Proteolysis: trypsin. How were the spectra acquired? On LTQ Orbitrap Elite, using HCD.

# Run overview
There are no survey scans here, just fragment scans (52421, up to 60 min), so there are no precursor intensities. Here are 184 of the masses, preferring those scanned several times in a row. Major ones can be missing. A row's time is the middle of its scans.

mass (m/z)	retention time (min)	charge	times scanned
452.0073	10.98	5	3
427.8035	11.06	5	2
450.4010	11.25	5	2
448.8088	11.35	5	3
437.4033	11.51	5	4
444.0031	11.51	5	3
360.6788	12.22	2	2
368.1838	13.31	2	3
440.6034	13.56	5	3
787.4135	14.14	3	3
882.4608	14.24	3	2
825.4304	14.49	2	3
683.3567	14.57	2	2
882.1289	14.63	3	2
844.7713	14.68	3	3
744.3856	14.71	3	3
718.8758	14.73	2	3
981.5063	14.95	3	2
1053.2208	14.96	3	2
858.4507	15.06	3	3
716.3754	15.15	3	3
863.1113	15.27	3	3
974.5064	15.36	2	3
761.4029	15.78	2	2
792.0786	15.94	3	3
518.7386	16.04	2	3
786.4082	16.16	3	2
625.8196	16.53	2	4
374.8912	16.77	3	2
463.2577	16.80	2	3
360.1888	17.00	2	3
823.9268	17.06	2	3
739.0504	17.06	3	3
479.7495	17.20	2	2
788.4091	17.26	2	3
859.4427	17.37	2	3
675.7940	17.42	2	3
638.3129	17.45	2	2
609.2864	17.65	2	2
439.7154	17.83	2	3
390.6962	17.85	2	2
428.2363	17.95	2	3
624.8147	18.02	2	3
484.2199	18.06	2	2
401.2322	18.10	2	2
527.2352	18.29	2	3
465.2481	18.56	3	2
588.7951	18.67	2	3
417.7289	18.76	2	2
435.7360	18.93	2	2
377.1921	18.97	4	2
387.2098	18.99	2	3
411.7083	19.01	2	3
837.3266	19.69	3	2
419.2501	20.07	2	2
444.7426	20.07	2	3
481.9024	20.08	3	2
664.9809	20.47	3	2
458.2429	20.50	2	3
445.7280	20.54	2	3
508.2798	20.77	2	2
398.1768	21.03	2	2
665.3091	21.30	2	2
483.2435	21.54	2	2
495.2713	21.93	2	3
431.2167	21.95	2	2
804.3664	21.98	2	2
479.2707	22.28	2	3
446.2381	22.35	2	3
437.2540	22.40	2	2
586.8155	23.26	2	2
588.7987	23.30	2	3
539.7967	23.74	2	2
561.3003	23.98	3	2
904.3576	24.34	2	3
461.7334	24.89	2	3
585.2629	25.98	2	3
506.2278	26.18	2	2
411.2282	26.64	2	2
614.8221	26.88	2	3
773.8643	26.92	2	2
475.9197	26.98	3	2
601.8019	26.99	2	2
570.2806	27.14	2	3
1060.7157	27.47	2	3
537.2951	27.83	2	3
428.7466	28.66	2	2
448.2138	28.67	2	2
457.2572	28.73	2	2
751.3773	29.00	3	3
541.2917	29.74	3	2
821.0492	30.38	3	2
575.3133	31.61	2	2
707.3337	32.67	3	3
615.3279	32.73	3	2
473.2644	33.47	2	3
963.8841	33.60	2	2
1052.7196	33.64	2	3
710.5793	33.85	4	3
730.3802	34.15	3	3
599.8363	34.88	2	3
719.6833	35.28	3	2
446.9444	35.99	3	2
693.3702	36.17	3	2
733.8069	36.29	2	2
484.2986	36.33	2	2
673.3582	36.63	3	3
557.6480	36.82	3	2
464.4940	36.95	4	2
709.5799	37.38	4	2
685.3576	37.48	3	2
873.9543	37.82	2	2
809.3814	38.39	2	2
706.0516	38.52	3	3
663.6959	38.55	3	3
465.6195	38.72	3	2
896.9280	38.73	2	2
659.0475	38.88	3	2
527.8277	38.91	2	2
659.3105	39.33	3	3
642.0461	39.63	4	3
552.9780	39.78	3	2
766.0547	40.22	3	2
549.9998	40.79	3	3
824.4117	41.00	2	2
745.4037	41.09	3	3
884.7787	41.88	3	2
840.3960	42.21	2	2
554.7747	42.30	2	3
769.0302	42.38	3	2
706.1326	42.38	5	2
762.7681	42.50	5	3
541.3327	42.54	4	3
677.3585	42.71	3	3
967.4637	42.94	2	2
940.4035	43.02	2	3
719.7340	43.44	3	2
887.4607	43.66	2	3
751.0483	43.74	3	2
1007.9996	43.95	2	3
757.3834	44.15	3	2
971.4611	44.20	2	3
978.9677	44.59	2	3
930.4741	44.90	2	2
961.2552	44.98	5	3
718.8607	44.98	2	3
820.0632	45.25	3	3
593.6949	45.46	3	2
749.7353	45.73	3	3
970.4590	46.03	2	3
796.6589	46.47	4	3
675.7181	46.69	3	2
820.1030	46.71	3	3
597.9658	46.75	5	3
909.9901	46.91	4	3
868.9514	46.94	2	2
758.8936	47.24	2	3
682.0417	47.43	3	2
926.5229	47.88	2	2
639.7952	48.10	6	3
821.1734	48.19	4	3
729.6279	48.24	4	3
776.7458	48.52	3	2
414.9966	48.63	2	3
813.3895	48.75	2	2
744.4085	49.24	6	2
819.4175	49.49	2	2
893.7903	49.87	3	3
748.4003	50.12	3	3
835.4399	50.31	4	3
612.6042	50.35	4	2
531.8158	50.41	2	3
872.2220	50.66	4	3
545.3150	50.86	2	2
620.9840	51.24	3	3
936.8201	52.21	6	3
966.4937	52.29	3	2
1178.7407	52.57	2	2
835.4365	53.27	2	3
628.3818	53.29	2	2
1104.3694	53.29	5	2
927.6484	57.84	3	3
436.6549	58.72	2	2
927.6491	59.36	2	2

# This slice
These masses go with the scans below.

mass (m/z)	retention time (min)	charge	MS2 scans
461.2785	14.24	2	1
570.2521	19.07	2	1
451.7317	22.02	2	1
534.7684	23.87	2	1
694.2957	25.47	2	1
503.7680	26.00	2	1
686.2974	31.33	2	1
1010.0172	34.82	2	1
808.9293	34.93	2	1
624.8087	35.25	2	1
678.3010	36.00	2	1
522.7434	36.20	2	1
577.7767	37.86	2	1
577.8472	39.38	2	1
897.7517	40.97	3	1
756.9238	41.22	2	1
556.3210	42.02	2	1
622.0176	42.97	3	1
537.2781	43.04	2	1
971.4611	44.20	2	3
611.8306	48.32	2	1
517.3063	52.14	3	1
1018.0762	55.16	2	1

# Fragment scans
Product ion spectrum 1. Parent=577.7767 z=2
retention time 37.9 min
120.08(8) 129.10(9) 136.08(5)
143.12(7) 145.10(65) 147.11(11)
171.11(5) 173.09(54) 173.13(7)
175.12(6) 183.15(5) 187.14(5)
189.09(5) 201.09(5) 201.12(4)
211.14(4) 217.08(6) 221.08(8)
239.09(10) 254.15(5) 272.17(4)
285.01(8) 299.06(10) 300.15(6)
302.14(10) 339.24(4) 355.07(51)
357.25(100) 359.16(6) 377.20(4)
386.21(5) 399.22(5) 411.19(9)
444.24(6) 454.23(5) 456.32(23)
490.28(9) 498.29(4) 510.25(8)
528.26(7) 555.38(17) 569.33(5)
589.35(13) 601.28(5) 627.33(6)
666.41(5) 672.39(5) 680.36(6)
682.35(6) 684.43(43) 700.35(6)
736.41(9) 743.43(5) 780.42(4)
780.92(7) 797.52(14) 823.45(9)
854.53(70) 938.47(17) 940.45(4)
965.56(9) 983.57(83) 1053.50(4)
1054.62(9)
Best match: TDDSFVIMAR - 0.90
Ion assignments: 175.12 [y1], 377.20 [y3], 490.28 [y4], 589.35 [y5], 736.41 [y6], 823.45 [y7], 938.47 [y8], 1053.50 [y9], 217.08 [b2], 189.09 [a2], 120.08 [imm F]

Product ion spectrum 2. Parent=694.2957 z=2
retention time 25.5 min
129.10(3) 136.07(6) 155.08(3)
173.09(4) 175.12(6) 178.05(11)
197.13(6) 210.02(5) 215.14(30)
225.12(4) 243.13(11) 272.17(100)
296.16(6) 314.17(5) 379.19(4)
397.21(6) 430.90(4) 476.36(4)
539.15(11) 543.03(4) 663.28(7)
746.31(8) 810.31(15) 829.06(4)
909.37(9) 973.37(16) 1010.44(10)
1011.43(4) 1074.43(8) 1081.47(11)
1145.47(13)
Best match: ELATYM(+15.99)M(+15.99)EDPR - 0.99
Ion assignments: 175.12 [y1], 272.17 [y2], 663.28 [y5], 810.31 [y6], 973.37 [y7], 1074.43 [y8], 1145.47 [y9], 243.13 [b2], 314.17 [b3], 746.31 [y6-CH4SO], 909.37 [y7-CH4SO], 225.12 [b2-H2O], 296.16 [b3-H2O], 397.21 [b4-H2O], 215.14 [a2], 173.09 [internal AT], 539.15 [internal M(+15.99)M(+15.99)ED], 136.07 [imm Y]

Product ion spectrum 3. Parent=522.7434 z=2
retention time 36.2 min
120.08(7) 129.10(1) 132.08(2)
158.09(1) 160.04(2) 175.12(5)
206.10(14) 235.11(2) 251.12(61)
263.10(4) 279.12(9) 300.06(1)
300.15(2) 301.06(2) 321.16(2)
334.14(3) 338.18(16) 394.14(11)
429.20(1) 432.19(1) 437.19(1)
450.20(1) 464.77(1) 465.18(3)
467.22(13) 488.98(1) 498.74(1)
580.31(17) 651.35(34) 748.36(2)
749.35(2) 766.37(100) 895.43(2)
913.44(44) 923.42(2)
Best match: MFDAIEYR - 0.99
Ion assignments: 175.12 [y1], 338.18 [y2], 467.22 [y3], 580.31 [y4], 651.35 [y5], 766.37 [y6], 913.44 [y7], 279.12 [b2], 394.14 [b3], 465.18 [b4], 158.09 [y1-NH3], 321.16 [y2-NH3], 450.20 [y3-NH3], 748.36 [y6-H2O], 749.35 [y6-NH3], 895.43 [y7-H2O], 251.12 [a2], 437.19 [a4], 235.11 [internal FD-CO], 263.10 [internal FD], 300.15 [internal DAI], 334.14 [internal FDA], 429.20 [internal DAIE], 120.08 [imm F]

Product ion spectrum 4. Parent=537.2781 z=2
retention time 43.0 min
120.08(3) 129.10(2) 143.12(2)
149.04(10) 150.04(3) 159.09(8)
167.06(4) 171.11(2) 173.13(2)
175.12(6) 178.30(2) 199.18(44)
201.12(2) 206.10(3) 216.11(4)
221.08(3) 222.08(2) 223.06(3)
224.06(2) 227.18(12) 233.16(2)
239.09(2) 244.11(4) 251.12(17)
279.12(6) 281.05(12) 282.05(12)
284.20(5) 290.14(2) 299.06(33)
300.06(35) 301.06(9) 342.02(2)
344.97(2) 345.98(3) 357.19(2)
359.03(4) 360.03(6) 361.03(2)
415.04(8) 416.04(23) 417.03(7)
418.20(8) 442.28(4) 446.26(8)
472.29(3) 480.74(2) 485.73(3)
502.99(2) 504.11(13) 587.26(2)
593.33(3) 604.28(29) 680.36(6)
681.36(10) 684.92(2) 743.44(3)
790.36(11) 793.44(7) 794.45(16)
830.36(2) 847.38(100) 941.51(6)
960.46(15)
Best match: LLGWWQDR - 0.99
Ion assignments: 175.12 [y1], 290.14 [y2], 418.20 [y3], 604.28 [y4], 790.36 [y5], 847.38 [y6], 960.46 [y7], 480.74 [y7++], 227.18 [b2], 284.20 [b3], 587.26 [y4-NH3], 830.36 [y6-NH3], 199.18 [a2], 143.12 [internal LG-CO], 171.11 [internal LG], 216.11 [internal GW-CO], 244.11 [internal GW], 357.19 [internal LGW], 159.09 [imm W]
Further peaks fit a co-eluting peptide: MFLSFPTTK/2 at m/z 536.28, with 279.12 [b2], 446.26 [y4], 593.33 [y5], 680.36 [y6], 793.44 [y7]

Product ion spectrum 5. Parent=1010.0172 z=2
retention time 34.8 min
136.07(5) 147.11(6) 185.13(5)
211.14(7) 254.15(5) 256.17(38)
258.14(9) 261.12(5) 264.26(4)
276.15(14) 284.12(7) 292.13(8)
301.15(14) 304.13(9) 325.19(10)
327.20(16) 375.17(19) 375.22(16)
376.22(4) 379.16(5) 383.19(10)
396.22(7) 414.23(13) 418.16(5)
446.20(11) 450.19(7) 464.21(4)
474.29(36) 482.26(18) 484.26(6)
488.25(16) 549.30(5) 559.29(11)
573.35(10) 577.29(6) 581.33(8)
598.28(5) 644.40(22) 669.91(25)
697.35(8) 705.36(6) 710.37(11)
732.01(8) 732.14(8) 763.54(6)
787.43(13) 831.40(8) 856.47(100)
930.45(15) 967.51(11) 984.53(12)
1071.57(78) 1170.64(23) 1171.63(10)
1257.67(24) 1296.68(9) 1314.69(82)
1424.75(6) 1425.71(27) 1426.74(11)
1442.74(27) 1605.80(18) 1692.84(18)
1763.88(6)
Best match: AAIASYQGSVSQPDGVVIEK - 0.98
Ion assignments: 147.11 [y1], 276.15 [y2], 644.40 [y6], 856.47 [y8], 984.53 [y9], 1071.57 [y10], 1170.64 [y11], 1257.67 [y12], 1314.69 [y13], 1442.74 [y14], 1605.80 [y15], 1692.84 [y16], 1763.88 [y17], 256.17 [b3], 327.20 [b4], 414.23 [b5], 577.29 [b6], 705.36 [b7], 258.14 [y2-H2O], 967.51 [y9-NH3], 1296.68 [y13-H2O], 1424.75 [y14-H2O], 1425.71 [y14-NH3], 396.22 [b5-H2O], 559.29 [b6-H2O], 831.40 [b9-H2O], 549.30 [a6], 185.13 [internal AI], 292.13 [internal YQ], 379.16 [internal SYQ], 581.33 [internal PDGVVI], 136.07 [imm Y]

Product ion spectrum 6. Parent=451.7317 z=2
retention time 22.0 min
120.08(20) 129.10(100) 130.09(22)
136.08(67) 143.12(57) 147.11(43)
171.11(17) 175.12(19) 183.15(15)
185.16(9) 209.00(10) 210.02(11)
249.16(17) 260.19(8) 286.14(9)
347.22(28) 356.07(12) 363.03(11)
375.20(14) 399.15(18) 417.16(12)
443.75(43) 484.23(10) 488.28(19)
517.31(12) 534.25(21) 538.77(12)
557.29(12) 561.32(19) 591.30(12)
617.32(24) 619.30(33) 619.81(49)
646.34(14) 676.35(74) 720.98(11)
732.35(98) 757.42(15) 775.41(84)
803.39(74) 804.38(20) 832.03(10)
Best match: VADELAER - 0.99
Ion assignments: 175.12 [y1], 375.20 [y3], 488.28 [y4], 617.32 [y5], 732.35 [y6], 803.39 [y7], 171.11 [b2], 286.14 [b3], 143.12 [a2]

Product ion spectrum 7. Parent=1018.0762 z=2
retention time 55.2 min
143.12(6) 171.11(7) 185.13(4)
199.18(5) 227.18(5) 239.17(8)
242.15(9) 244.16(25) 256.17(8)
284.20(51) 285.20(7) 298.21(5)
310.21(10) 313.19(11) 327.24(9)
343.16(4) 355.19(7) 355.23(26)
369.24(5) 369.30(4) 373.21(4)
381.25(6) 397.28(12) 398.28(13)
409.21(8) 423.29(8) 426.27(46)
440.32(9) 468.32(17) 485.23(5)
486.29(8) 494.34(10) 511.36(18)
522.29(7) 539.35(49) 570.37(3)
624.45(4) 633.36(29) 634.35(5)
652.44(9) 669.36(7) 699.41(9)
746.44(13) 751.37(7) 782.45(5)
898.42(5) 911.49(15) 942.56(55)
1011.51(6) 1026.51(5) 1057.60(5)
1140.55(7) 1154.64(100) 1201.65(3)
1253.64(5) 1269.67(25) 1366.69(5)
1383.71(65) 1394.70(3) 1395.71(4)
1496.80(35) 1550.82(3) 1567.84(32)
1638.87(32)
Best match: GLLIAAINDPDPVIFLEPK - 0.99
Ion assignments: 244.16 [y2], 373.21 [y3], 486.29 [y4], 633.36 [y5], 746.44 [y6], 942.56 [y8], 1057.60 [y9], 1154.64 [y10], 1269.67 [y11], 1383.71 [y12], 1496.80 [y13], 1567.84 [y14], 1638.87 [y15], 171.11 [b2], 284.20 [b3], 397.28 [b4], 468.32 [b5], 539.35 [b6], 652.44 [b7], 355.19 [y3-H2O], 1366.69 [y12-NH3], 1550.82 [y14-NH3], 143.12 [a2], 440.32 [a5], 511.36 [a6], 624.45 [a7], 185.13 [internal IA], 199.18 [internal LL-CO], 227.18 [internal LL], 256.17 [internal IAA], 298.21 [internal LIA], 310.21 [internal PVI], 343.16 [internal IND], 409.21 [internal PDPV], 570.37 [internal PVIFL], 669.36 [internal PDPVIF], 699.41 [internal PVIFLE]

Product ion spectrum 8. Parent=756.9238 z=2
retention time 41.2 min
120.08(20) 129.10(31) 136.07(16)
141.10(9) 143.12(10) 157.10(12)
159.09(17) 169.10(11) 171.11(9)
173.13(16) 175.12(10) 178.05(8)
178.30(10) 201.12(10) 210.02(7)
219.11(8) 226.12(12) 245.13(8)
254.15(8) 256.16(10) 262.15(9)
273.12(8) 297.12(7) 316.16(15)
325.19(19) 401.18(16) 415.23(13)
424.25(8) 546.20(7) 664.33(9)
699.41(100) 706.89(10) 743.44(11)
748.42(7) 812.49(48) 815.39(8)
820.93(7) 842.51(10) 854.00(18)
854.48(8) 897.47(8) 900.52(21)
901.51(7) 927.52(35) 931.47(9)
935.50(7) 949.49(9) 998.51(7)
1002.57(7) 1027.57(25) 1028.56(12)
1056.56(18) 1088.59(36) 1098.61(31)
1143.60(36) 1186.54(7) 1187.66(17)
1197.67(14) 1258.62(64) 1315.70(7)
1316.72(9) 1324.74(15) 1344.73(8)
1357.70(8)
Best match: APFVASQPAEALALK - 0.90
Ion assignments: 1027.57 [y10], 1098.61 [y11], 1197.67 [y12], 1344.73 [y13], 169.10 [b2], 316.16 [b3], 415.23 [b4], 129.10 [y1-H2O], 141.10 [a2], 256.16 [internal ALA], 120.08 [imm F]

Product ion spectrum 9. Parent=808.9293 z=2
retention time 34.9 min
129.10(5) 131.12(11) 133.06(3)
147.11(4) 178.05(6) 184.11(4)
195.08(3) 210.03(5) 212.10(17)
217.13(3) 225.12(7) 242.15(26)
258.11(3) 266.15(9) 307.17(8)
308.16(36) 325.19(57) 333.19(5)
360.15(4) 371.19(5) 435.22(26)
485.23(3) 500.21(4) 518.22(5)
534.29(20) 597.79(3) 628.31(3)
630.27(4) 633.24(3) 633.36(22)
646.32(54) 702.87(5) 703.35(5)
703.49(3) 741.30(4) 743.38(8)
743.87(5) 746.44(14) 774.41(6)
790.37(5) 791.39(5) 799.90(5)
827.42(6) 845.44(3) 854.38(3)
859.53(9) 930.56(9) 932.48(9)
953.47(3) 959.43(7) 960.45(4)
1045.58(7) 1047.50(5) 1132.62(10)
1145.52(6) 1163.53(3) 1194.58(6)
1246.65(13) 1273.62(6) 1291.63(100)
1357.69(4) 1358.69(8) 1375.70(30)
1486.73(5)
Best match: LQENSDALIVVSNSK - 0.99
Ion assignments: 147.11 [y1], 435.22 [y4], 534.29 [y5], 633.36 [y6], 746.44 [y7], 859.53 [y8], 930.56 [y9], 1045.58 [y10], 1132.62 [y11], 1246.65 [y12], 1375.70 [y13], 242.15 [b2], 371.19 [b3], 485.23 [b4], 129.10 [y1-H2O], 1357.69 [y13-H2O], 1486.73 [y14-NH3], 743.38 [y14-H2O++], 743.87 [y14-NH3++], 225.12 [b2-NH3], 741.30 [b7-NH3], 854.38 [b8-NH3]

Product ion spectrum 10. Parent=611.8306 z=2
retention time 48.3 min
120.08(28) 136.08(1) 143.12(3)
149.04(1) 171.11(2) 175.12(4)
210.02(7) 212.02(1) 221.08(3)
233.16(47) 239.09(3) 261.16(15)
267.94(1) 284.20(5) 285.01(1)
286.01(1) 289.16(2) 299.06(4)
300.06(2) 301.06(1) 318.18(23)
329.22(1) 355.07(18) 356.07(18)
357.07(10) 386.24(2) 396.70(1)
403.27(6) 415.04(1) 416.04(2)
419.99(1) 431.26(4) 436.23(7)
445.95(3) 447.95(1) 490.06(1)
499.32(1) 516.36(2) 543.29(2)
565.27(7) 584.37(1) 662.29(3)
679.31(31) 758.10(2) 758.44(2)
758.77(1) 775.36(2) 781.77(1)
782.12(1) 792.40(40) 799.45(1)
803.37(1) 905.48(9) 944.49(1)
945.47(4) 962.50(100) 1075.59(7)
Best match: FLGLLNEFNR - 0.99
Ion assignments: 175.12 [y1], 289.16 [y2], 436.23 [y3], 565.27 [y4], 679.31 [y5], 792.40 [y6], 396.70 [y6++], 905.48 [y7], 962.50 [y8], 1075.59 [y9], 261.16 [b2], 318.18 [b3], 431.26 [b4], 662.29 [y5-NH3], 775.36 [y6-NH3], 944.49 [y8-H2O], 945.47 [y8-NH3], 233.16 [a2], 403.27 [a4], 143.12 [internal LG-CO], 171.11 [internal LG], 284.20 [internal LGL], 120.08 [imm F]

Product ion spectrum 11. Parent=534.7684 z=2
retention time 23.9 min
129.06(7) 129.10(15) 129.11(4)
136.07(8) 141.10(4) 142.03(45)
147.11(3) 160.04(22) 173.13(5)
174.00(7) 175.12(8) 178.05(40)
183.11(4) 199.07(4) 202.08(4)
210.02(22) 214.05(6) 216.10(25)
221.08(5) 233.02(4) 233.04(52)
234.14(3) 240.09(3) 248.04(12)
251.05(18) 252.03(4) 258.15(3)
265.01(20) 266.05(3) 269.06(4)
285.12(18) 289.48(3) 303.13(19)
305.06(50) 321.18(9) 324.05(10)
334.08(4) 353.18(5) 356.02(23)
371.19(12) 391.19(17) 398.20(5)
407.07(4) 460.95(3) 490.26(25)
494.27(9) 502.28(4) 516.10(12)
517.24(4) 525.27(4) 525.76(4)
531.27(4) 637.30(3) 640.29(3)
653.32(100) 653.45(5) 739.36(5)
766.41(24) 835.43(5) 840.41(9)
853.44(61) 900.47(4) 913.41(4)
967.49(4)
Best match: TNSIYVSER - 0.99
Ion assignments: 175.12 [y1], 391.19 [y3], 490.26 [y4], 653.32 [y5], 766.41 [y6], 853.44 [y7], 967.49 [y8], 216.10 [b2], 303.13 [b3], 835.43 [y7-H2O], 199.07 [b2-NH3], 285.12 [b3-H2O], 398.20 [b4-H2O], 525.76 [parent-H2O++], 136.07 [imm Y]

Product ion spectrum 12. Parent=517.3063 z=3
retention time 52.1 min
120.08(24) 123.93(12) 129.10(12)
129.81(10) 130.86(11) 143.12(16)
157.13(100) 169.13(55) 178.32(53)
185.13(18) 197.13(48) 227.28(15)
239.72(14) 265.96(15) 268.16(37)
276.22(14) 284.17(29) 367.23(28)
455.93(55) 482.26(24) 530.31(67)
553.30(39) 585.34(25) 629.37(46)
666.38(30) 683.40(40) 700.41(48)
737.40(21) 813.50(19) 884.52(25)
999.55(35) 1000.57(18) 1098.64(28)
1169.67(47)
Best match: AIPVAVDALAVFVHK - 0.99
Ion assignments: 284.17 [y2], 530.31 [y4], 629.37 [y5], 700.41 [y6], 813.50 [y7], 884.52 [y8], 999.55 [y9], 1098.64 [y10], 1169.67 [y11], 585.34 [y11++], 683.40 [y13++], 455.93 [y13+++], 185.13 [b2], 666.38 [b7], 129.10 [y1-H2O], 157.13 [a2], 169.13 [internal PV-CO], 197.13 [internal PV], 268.16 [internal PVA], 367.23 [internal PVAV], 482.26 [internal PVAVD], 553.30 [internal PVAVDA], 120.08 [imm F]

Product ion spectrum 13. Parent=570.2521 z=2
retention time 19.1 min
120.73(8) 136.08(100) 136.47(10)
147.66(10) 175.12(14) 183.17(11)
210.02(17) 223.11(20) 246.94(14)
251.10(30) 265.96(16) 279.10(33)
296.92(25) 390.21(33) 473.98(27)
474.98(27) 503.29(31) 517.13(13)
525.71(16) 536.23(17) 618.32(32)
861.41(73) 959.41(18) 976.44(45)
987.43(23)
Best match: YDNEDISQR - 0.99
Ion assignments: 175.12 [y1], 390.21 [y3], 503.29 [y4], 618.32 [y5], 861.41 [y7], 976.44 [y8], 279.10 [b2], 959.41 [y8-NH3], 251.10 [a2], 136.08 [imm Y]

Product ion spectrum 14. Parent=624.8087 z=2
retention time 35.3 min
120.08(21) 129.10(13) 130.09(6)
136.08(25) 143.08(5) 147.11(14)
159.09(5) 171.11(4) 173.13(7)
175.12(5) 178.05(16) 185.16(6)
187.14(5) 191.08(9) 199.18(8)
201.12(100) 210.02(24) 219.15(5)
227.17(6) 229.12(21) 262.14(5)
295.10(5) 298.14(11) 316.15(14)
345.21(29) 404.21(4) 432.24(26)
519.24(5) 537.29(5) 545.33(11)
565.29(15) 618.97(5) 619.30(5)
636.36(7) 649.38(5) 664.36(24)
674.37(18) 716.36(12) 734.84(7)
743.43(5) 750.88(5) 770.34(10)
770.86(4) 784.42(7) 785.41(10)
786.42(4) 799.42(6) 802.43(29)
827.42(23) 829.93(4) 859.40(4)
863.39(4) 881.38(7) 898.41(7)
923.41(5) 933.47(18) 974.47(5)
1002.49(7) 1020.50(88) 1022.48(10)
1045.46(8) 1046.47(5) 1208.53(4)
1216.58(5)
Best match: DISMQELSPTK - 0.99
Ion assignments: 147.11 [y1], 345.21 [y3], 432.24 [y4], 545.33 [y5], 674.37 [y6], 802.43 [y7], 933.47 [y8], 1020.50 [y9], 229.12 [b2], 316.15 [b3], 129.10 [y1-H2O], 130.09 [y1-NH3], 784.42 [y7-H2O], 785.41 [y7-NH3], 1002.49 [y9-H2O], 298.14 [b3-H2O], 201.12 [a2]

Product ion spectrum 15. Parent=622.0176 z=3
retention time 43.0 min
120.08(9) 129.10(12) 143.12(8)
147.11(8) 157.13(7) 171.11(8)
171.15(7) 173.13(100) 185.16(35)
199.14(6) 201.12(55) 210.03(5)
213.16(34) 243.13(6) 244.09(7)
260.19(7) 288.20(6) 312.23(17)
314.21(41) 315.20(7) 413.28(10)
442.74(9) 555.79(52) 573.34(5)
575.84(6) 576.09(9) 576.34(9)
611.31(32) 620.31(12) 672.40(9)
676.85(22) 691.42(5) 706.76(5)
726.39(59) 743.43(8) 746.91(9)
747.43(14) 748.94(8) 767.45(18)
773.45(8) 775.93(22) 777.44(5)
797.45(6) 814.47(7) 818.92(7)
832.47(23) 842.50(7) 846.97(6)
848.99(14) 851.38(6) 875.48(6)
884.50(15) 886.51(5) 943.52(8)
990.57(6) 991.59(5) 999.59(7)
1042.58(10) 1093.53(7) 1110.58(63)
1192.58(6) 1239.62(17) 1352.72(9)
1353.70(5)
Best match: SILVVIEPEHSESLALK - 0.99
Ion assignments: 147.11 [y1], 260.19 [y2], 747.43 [y7], 884.50 [y8], 442.74 [y8++], 1110.58 [y10], 555.79 [y10++], 1239.62 [y11], 620.31 [y11++], 1352.72 [y12], 676.85 [y12++], 726.39 [y13++], 775.93 [y14++], 832.47 [y15++], 201.12 [b2], 314.21 [b3], 413.28 [b4], 129.10 [y1-H2O], 1093.53 [y10-NH3], 611.31 [y11-H2O++], 173.13 [a2], 171.15 [internal VV-CO], 185.16 [internal LV-CO], 199.14 [internal VV], 213.16 [internal LV], 243.13 [internal IE], 312.23 [internal LVV]

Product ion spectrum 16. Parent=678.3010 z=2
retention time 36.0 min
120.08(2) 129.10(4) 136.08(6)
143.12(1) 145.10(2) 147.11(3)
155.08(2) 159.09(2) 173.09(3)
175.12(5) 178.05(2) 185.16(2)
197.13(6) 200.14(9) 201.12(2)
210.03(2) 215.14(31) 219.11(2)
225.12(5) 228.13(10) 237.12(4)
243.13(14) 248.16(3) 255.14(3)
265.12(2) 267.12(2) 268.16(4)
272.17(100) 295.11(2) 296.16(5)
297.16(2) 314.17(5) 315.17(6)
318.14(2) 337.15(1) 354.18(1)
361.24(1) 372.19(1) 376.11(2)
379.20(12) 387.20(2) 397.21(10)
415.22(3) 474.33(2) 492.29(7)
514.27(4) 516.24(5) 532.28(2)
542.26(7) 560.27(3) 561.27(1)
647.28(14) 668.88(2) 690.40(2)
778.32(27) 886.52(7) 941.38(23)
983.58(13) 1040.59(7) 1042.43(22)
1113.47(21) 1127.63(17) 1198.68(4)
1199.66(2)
Against scan 2, the neutral mass is about 31.99 Da lighter. Recurring here: that scan's b2, b3, y1 and y2. Moved by the same mass: that scan's y6 to 778.32, y7 to 941.38, y8 to 1042.43, y9 to 1113.47.
Best match: ELATYMMEDPR - 0.99
Ion assignments: 175.12 [y1], 272.17 [y2], 387.20 [y3], 516.24 [y4], 647.28 [y5], 778.32 [y6], 941.38 [y7], 1042.43 [y8], 1113.47 [y9], 243.13 [b2], 314.17 [b3], 415.22 [b4], 255.14 [y2-NH3], 225.12 [b2-H2O], 296.16 [b3-H2O], 397.21 [b4-H2O], 560.27 [b5-H2O], 215.14 [a2], 145.10 [internal AT-CO], 155.08 [internal AT-H2O], 173.09 [internal AT], 237.12 [internal TY-CO], 265.12 [internal TY], 267.12 [internal YM-CO], 295.11 [internal YM], 136.08 [imm Y]

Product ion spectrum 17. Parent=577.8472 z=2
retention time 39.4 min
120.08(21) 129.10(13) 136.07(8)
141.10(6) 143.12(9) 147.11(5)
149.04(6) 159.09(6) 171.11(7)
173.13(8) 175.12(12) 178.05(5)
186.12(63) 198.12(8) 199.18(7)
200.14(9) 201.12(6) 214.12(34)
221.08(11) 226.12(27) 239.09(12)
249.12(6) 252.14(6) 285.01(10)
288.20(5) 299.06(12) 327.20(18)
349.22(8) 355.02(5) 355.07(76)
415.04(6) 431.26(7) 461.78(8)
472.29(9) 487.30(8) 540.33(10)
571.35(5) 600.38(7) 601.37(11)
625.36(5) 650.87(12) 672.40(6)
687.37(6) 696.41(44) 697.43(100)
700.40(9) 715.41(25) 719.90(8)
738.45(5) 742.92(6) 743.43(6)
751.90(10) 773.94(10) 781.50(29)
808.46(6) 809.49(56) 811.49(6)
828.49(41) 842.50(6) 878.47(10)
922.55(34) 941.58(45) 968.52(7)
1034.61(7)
Best match: NVIINGINIGK - 0.99
Ion assignments: 147.11 [y1], 431.26 [y4], 601.37 [y6], 715.41 [y7], 828.49 [y8], 941.58 [y9], 214.12 [b2], 327.20 [b3], 129.10 [y1-H2O], 186.12 [a2]

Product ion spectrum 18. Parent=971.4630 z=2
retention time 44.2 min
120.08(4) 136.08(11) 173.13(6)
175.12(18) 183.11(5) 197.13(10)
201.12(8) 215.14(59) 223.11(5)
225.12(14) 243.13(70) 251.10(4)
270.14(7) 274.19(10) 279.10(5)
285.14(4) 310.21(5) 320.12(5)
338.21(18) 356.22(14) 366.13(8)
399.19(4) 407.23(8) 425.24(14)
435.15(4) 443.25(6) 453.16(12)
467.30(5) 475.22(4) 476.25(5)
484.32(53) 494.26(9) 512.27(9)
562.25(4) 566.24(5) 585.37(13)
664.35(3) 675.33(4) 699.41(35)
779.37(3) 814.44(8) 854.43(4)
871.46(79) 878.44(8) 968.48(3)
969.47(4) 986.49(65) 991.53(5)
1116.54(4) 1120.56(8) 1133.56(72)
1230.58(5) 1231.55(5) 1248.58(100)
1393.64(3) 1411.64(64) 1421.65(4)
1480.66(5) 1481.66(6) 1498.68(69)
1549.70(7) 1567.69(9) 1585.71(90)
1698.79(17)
Best match: ELLSSYDFDGDNTPIVR as its M+1 isotope - 0.99
Ion assignments: 175.12 [y1], 274.19 [y2], 484.32 [y4], 585.37 [y5], 699.41 [y6], 814.44 [y7], 871.46 [y8], 986.49 [y9], 1133.56 [y10], 1248.58 [y11], 1411.64 [y12], 1498.68 [y13], 1585.71 [y14], 1698.79 [y15], 243.13 [b2], 356.22 [b3], 443.25 [b4], 467.30 [y4-NH3], 854.43 [y8-NH3], 968.48 [y9-H2O], 1116.54 [y10-NH3], 1230.58 [y11-H2O], 1231.55 [y11-NH3], 1393.64 [y12-H2O], 1480.66 [y13-H2O], 1481.66 [y13-NH3], 1567.69 [y14-H2O], 225.12 [b2-H2O], 338.21 [b3-H2O], 425.24 [b4-H2O], 512.27 [b5-H2O], 675.33 [b6-H2O], 215.14 [a2], 173.13 [internal LS-CO], 183.11 [internal LS-H2O], 201.12 [internal LS], 223.11 [internal SY-CO], 251.10 [internal SY], 279.10 [internal YD], 310.21 [internal PIV], 320.12 [internal FDG], 366.13 [internal SYD], 435.15 [internal DFDG], 453.16 [internal SSYD], 120.08 [imm F], 136.08 [imm Y]

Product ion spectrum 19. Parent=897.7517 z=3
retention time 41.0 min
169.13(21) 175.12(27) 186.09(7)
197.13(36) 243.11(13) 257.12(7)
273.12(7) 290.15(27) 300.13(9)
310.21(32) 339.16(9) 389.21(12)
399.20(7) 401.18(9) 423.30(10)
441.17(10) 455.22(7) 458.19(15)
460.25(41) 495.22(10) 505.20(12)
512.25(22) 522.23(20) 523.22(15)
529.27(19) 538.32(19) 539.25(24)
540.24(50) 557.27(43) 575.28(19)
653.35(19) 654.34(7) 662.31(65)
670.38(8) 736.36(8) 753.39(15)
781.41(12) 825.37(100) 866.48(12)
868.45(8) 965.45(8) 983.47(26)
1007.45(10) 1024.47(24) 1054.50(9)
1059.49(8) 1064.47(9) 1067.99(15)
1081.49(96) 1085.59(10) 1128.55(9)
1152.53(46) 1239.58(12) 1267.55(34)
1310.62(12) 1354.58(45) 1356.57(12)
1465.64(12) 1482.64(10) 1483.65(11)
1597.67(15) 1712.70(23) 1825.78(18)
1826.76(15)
Best match: ASNQGVPVILDDQSDAGQAYSDAVDR - 0.99
Ion assignments: 175.12 [y1], 290.15 [y2], 389.21 [y3], 460.25 [y4], 575.28 [y5], 662.31 [y6], 825.37 [y7], 1024.47 [y9], 1081.49 [y10], 1152.53 [y11], 1267.55 [y12], 1354.58 [y13], 1482.64 [y14], 1597.67 [y15], 1712.70 [y16], 1825.78 [y17], 1067.99 [y20++], 273.12 [b3], 401.18 [b4], 557.27 [b6], 753.39 [b8], 866.48 [b9], 1059.49 [y20-NH3++], 441.17 [b5-NH3], 539.25 [b6-H2O], 540.24 [b6-NH3], 736.36 [b8-NH3], 529.27 [a6], 169.13 [internal VP-CO], 186.09 [internal QG], 197.13 [internal VP], 243.11 [internal NQ], 257.12 [internal AGQ], 300.13 [internal NQG], 310.21 [internal PVI], 399.20 [internal NQGV], 423.30 [internal PVIL], 538.32 [internal PVILD], 653.35 [internal PVILDD], 1483.65 [y14 13C]

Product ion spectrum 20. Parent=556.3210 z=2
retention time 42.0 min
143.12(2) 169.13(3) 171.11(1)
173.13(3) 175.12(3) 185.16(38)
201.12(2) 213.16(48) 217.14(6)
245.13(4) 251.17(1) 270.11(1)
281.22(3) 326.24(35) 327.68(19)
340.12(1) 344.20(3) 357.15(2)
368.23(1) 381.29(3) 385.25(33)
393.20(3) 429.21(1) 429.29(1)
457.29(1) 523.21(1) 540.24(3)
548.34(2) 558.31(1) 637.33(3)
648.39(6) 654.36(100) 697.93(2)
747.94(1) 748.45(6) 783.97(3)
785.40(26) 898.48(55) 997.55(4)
Best match: IVLMPGDPLR as its M+1 isotope - 0.99
Ion assignments: 175.12 [y1], 385.25 [y3], 654.36 [y6], 327.68 [y6++], 785.40 [y7], 393.20 [y7++], 898.48 [y8], 997.55 [y9], 213.16 [b2], 326.24 [b3], 457.29 [b4], 368.23 [y3-NH3], 637.33 [y6-NH3], 185.16 [a2], 429.29 [a4], 217.14 [internal LM-CO], 245.13 [internal LM], 270.11 [internal PGD], 344.20 [internal VLM]

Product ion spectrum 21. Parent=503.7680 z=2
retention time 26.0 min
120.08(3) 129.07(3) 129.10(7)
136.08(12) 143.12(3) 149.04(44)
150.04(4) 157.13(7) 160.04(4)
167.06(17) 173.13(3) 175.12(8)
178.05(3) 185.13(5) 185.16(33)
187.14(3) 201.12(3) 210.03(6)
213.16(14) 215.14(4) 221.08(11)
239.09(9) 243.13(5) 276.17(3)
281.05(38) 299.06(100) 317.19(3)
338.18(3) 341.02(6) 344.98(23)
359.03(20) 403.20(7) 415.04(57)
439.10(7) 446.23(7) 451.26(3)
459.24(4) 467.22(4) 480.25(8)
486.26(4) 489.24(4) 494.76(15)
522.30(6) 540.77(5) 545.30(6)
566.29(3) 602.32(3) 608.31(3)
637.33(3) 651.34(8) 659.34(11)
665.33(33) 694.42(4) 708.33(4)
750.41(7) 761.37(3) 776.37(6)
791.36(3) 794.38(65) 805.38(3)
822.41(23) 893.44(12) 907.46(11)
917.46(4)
Best match: VLEGQGFTR - 0.99
Ion assignments: 175.12 [y1], 276.17 [y2], 480.25 [y4], 608.31 [y5], 665.33 [y6], 794.38 [y7], 907.46 [y8], 213.16 [b2], 776.37 [y7-H2O], 566.29 [b6-H2O], 185.16 [a2], 494.76 [parent-H2O++], 120.08 [imm F]

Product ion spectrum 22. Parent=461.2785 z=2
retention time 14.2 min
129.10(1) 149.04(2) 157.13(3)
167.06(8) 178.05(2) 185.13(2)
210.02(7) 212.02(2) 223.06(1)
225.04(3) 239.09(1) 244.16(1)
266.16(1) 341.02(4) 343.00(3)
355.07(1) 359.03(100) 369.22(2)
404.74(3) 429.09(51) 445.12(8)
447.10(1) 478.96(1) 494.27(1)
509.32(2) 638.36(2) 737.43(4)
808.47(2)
Best match: LAVEHKPK - 0.90
Ion assignments: 244.16 [y2], 509.32 [y4], 638.36 [y5], 737.43 [y6], 369.22 [y6++], 808.47 [y7], 404.74 [y7++], 185.13 [b2], 129.10 [y1-H2O], 157.13 [a2]

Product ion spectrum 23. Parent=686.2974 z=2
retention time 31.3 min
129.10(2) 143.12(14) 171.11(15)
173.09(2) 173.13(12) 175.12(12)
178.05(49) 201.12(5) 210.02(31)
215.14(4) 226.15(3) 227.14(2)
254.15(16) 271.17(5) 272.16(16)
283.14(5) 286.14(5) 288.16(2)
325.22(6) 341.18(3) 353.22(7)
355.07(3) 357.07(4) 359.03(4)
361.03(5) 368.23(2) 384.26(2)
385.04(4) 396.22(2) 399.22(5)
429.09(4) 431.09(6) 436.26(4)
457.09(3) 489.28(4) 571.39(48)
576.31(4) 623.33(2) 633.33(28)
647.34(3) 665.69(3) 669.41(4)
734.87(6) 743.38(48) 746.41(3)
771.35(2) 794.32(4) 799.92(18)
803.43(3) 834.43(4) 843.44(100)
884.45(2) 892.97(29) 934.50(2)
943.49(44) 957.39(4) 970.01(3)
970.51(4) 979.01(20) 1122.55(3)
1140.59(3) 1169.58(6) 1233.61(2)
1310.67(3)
Compared with scan 2, this peptide measures about 16.00 Da lighter. Shared peaks include that scan's y1. Moved by the same mass: that scan's y6 to 794.32, y7 to 957.39.
Best match: ELATYM(+15.99)MEDPR - 0.60; alternatively ELATYMM(+15.99)EDPR - 0.25
Ion assignments for the leading candidate: 175.12 [y1], 794.32 [y6], 957.39 [y7], 215.14 [a2]

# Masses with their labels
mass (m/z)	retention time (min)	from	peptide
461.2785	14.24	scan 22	LAVEHKPK
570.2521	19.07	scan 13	YDNEDISQR
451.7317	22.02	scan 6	VADELAER
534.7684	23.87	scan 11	TNSIYVSER
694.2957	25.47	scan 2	ELATYM(+15.99)M(+15.99)EDPR
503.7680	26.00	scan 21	VLEGQGFTR
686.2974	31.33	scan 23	ELATYM(+15.99)MEDPR (site uncertain)
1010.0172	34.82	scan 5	AAIASYQGSVSQPDGVVIEK
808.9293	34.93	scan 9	LQENSDALIVVSNSK
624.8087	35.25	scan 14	DISMQELSPTK
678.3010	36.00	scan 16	ELATYMMEDPR
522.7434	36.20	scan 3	MFDAIEYR
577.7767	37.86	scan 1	TDDSFVIMAR
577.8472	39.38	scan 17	NVIINGINIGK
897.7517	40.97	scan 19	ASNQGVPVILDDQSDAGQAYSDAVDR
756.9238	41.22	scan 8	APFVASQPAEALALK
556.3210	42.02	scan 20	IVLMPGDPLR as its M+1 isotope
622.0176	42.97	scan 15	SILVVIEPEHSESLALK
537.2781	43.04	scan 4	LLGWWQDR
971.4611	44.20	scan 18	ELLSSYDFDGDNTPIVR as its M+1 isotope
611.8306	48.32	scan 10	FLGLLNEFNR
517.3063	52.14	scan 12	AIPVAVDALAVFVHK
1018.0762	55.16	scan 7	GLLIAAINDPDPVIFLEPK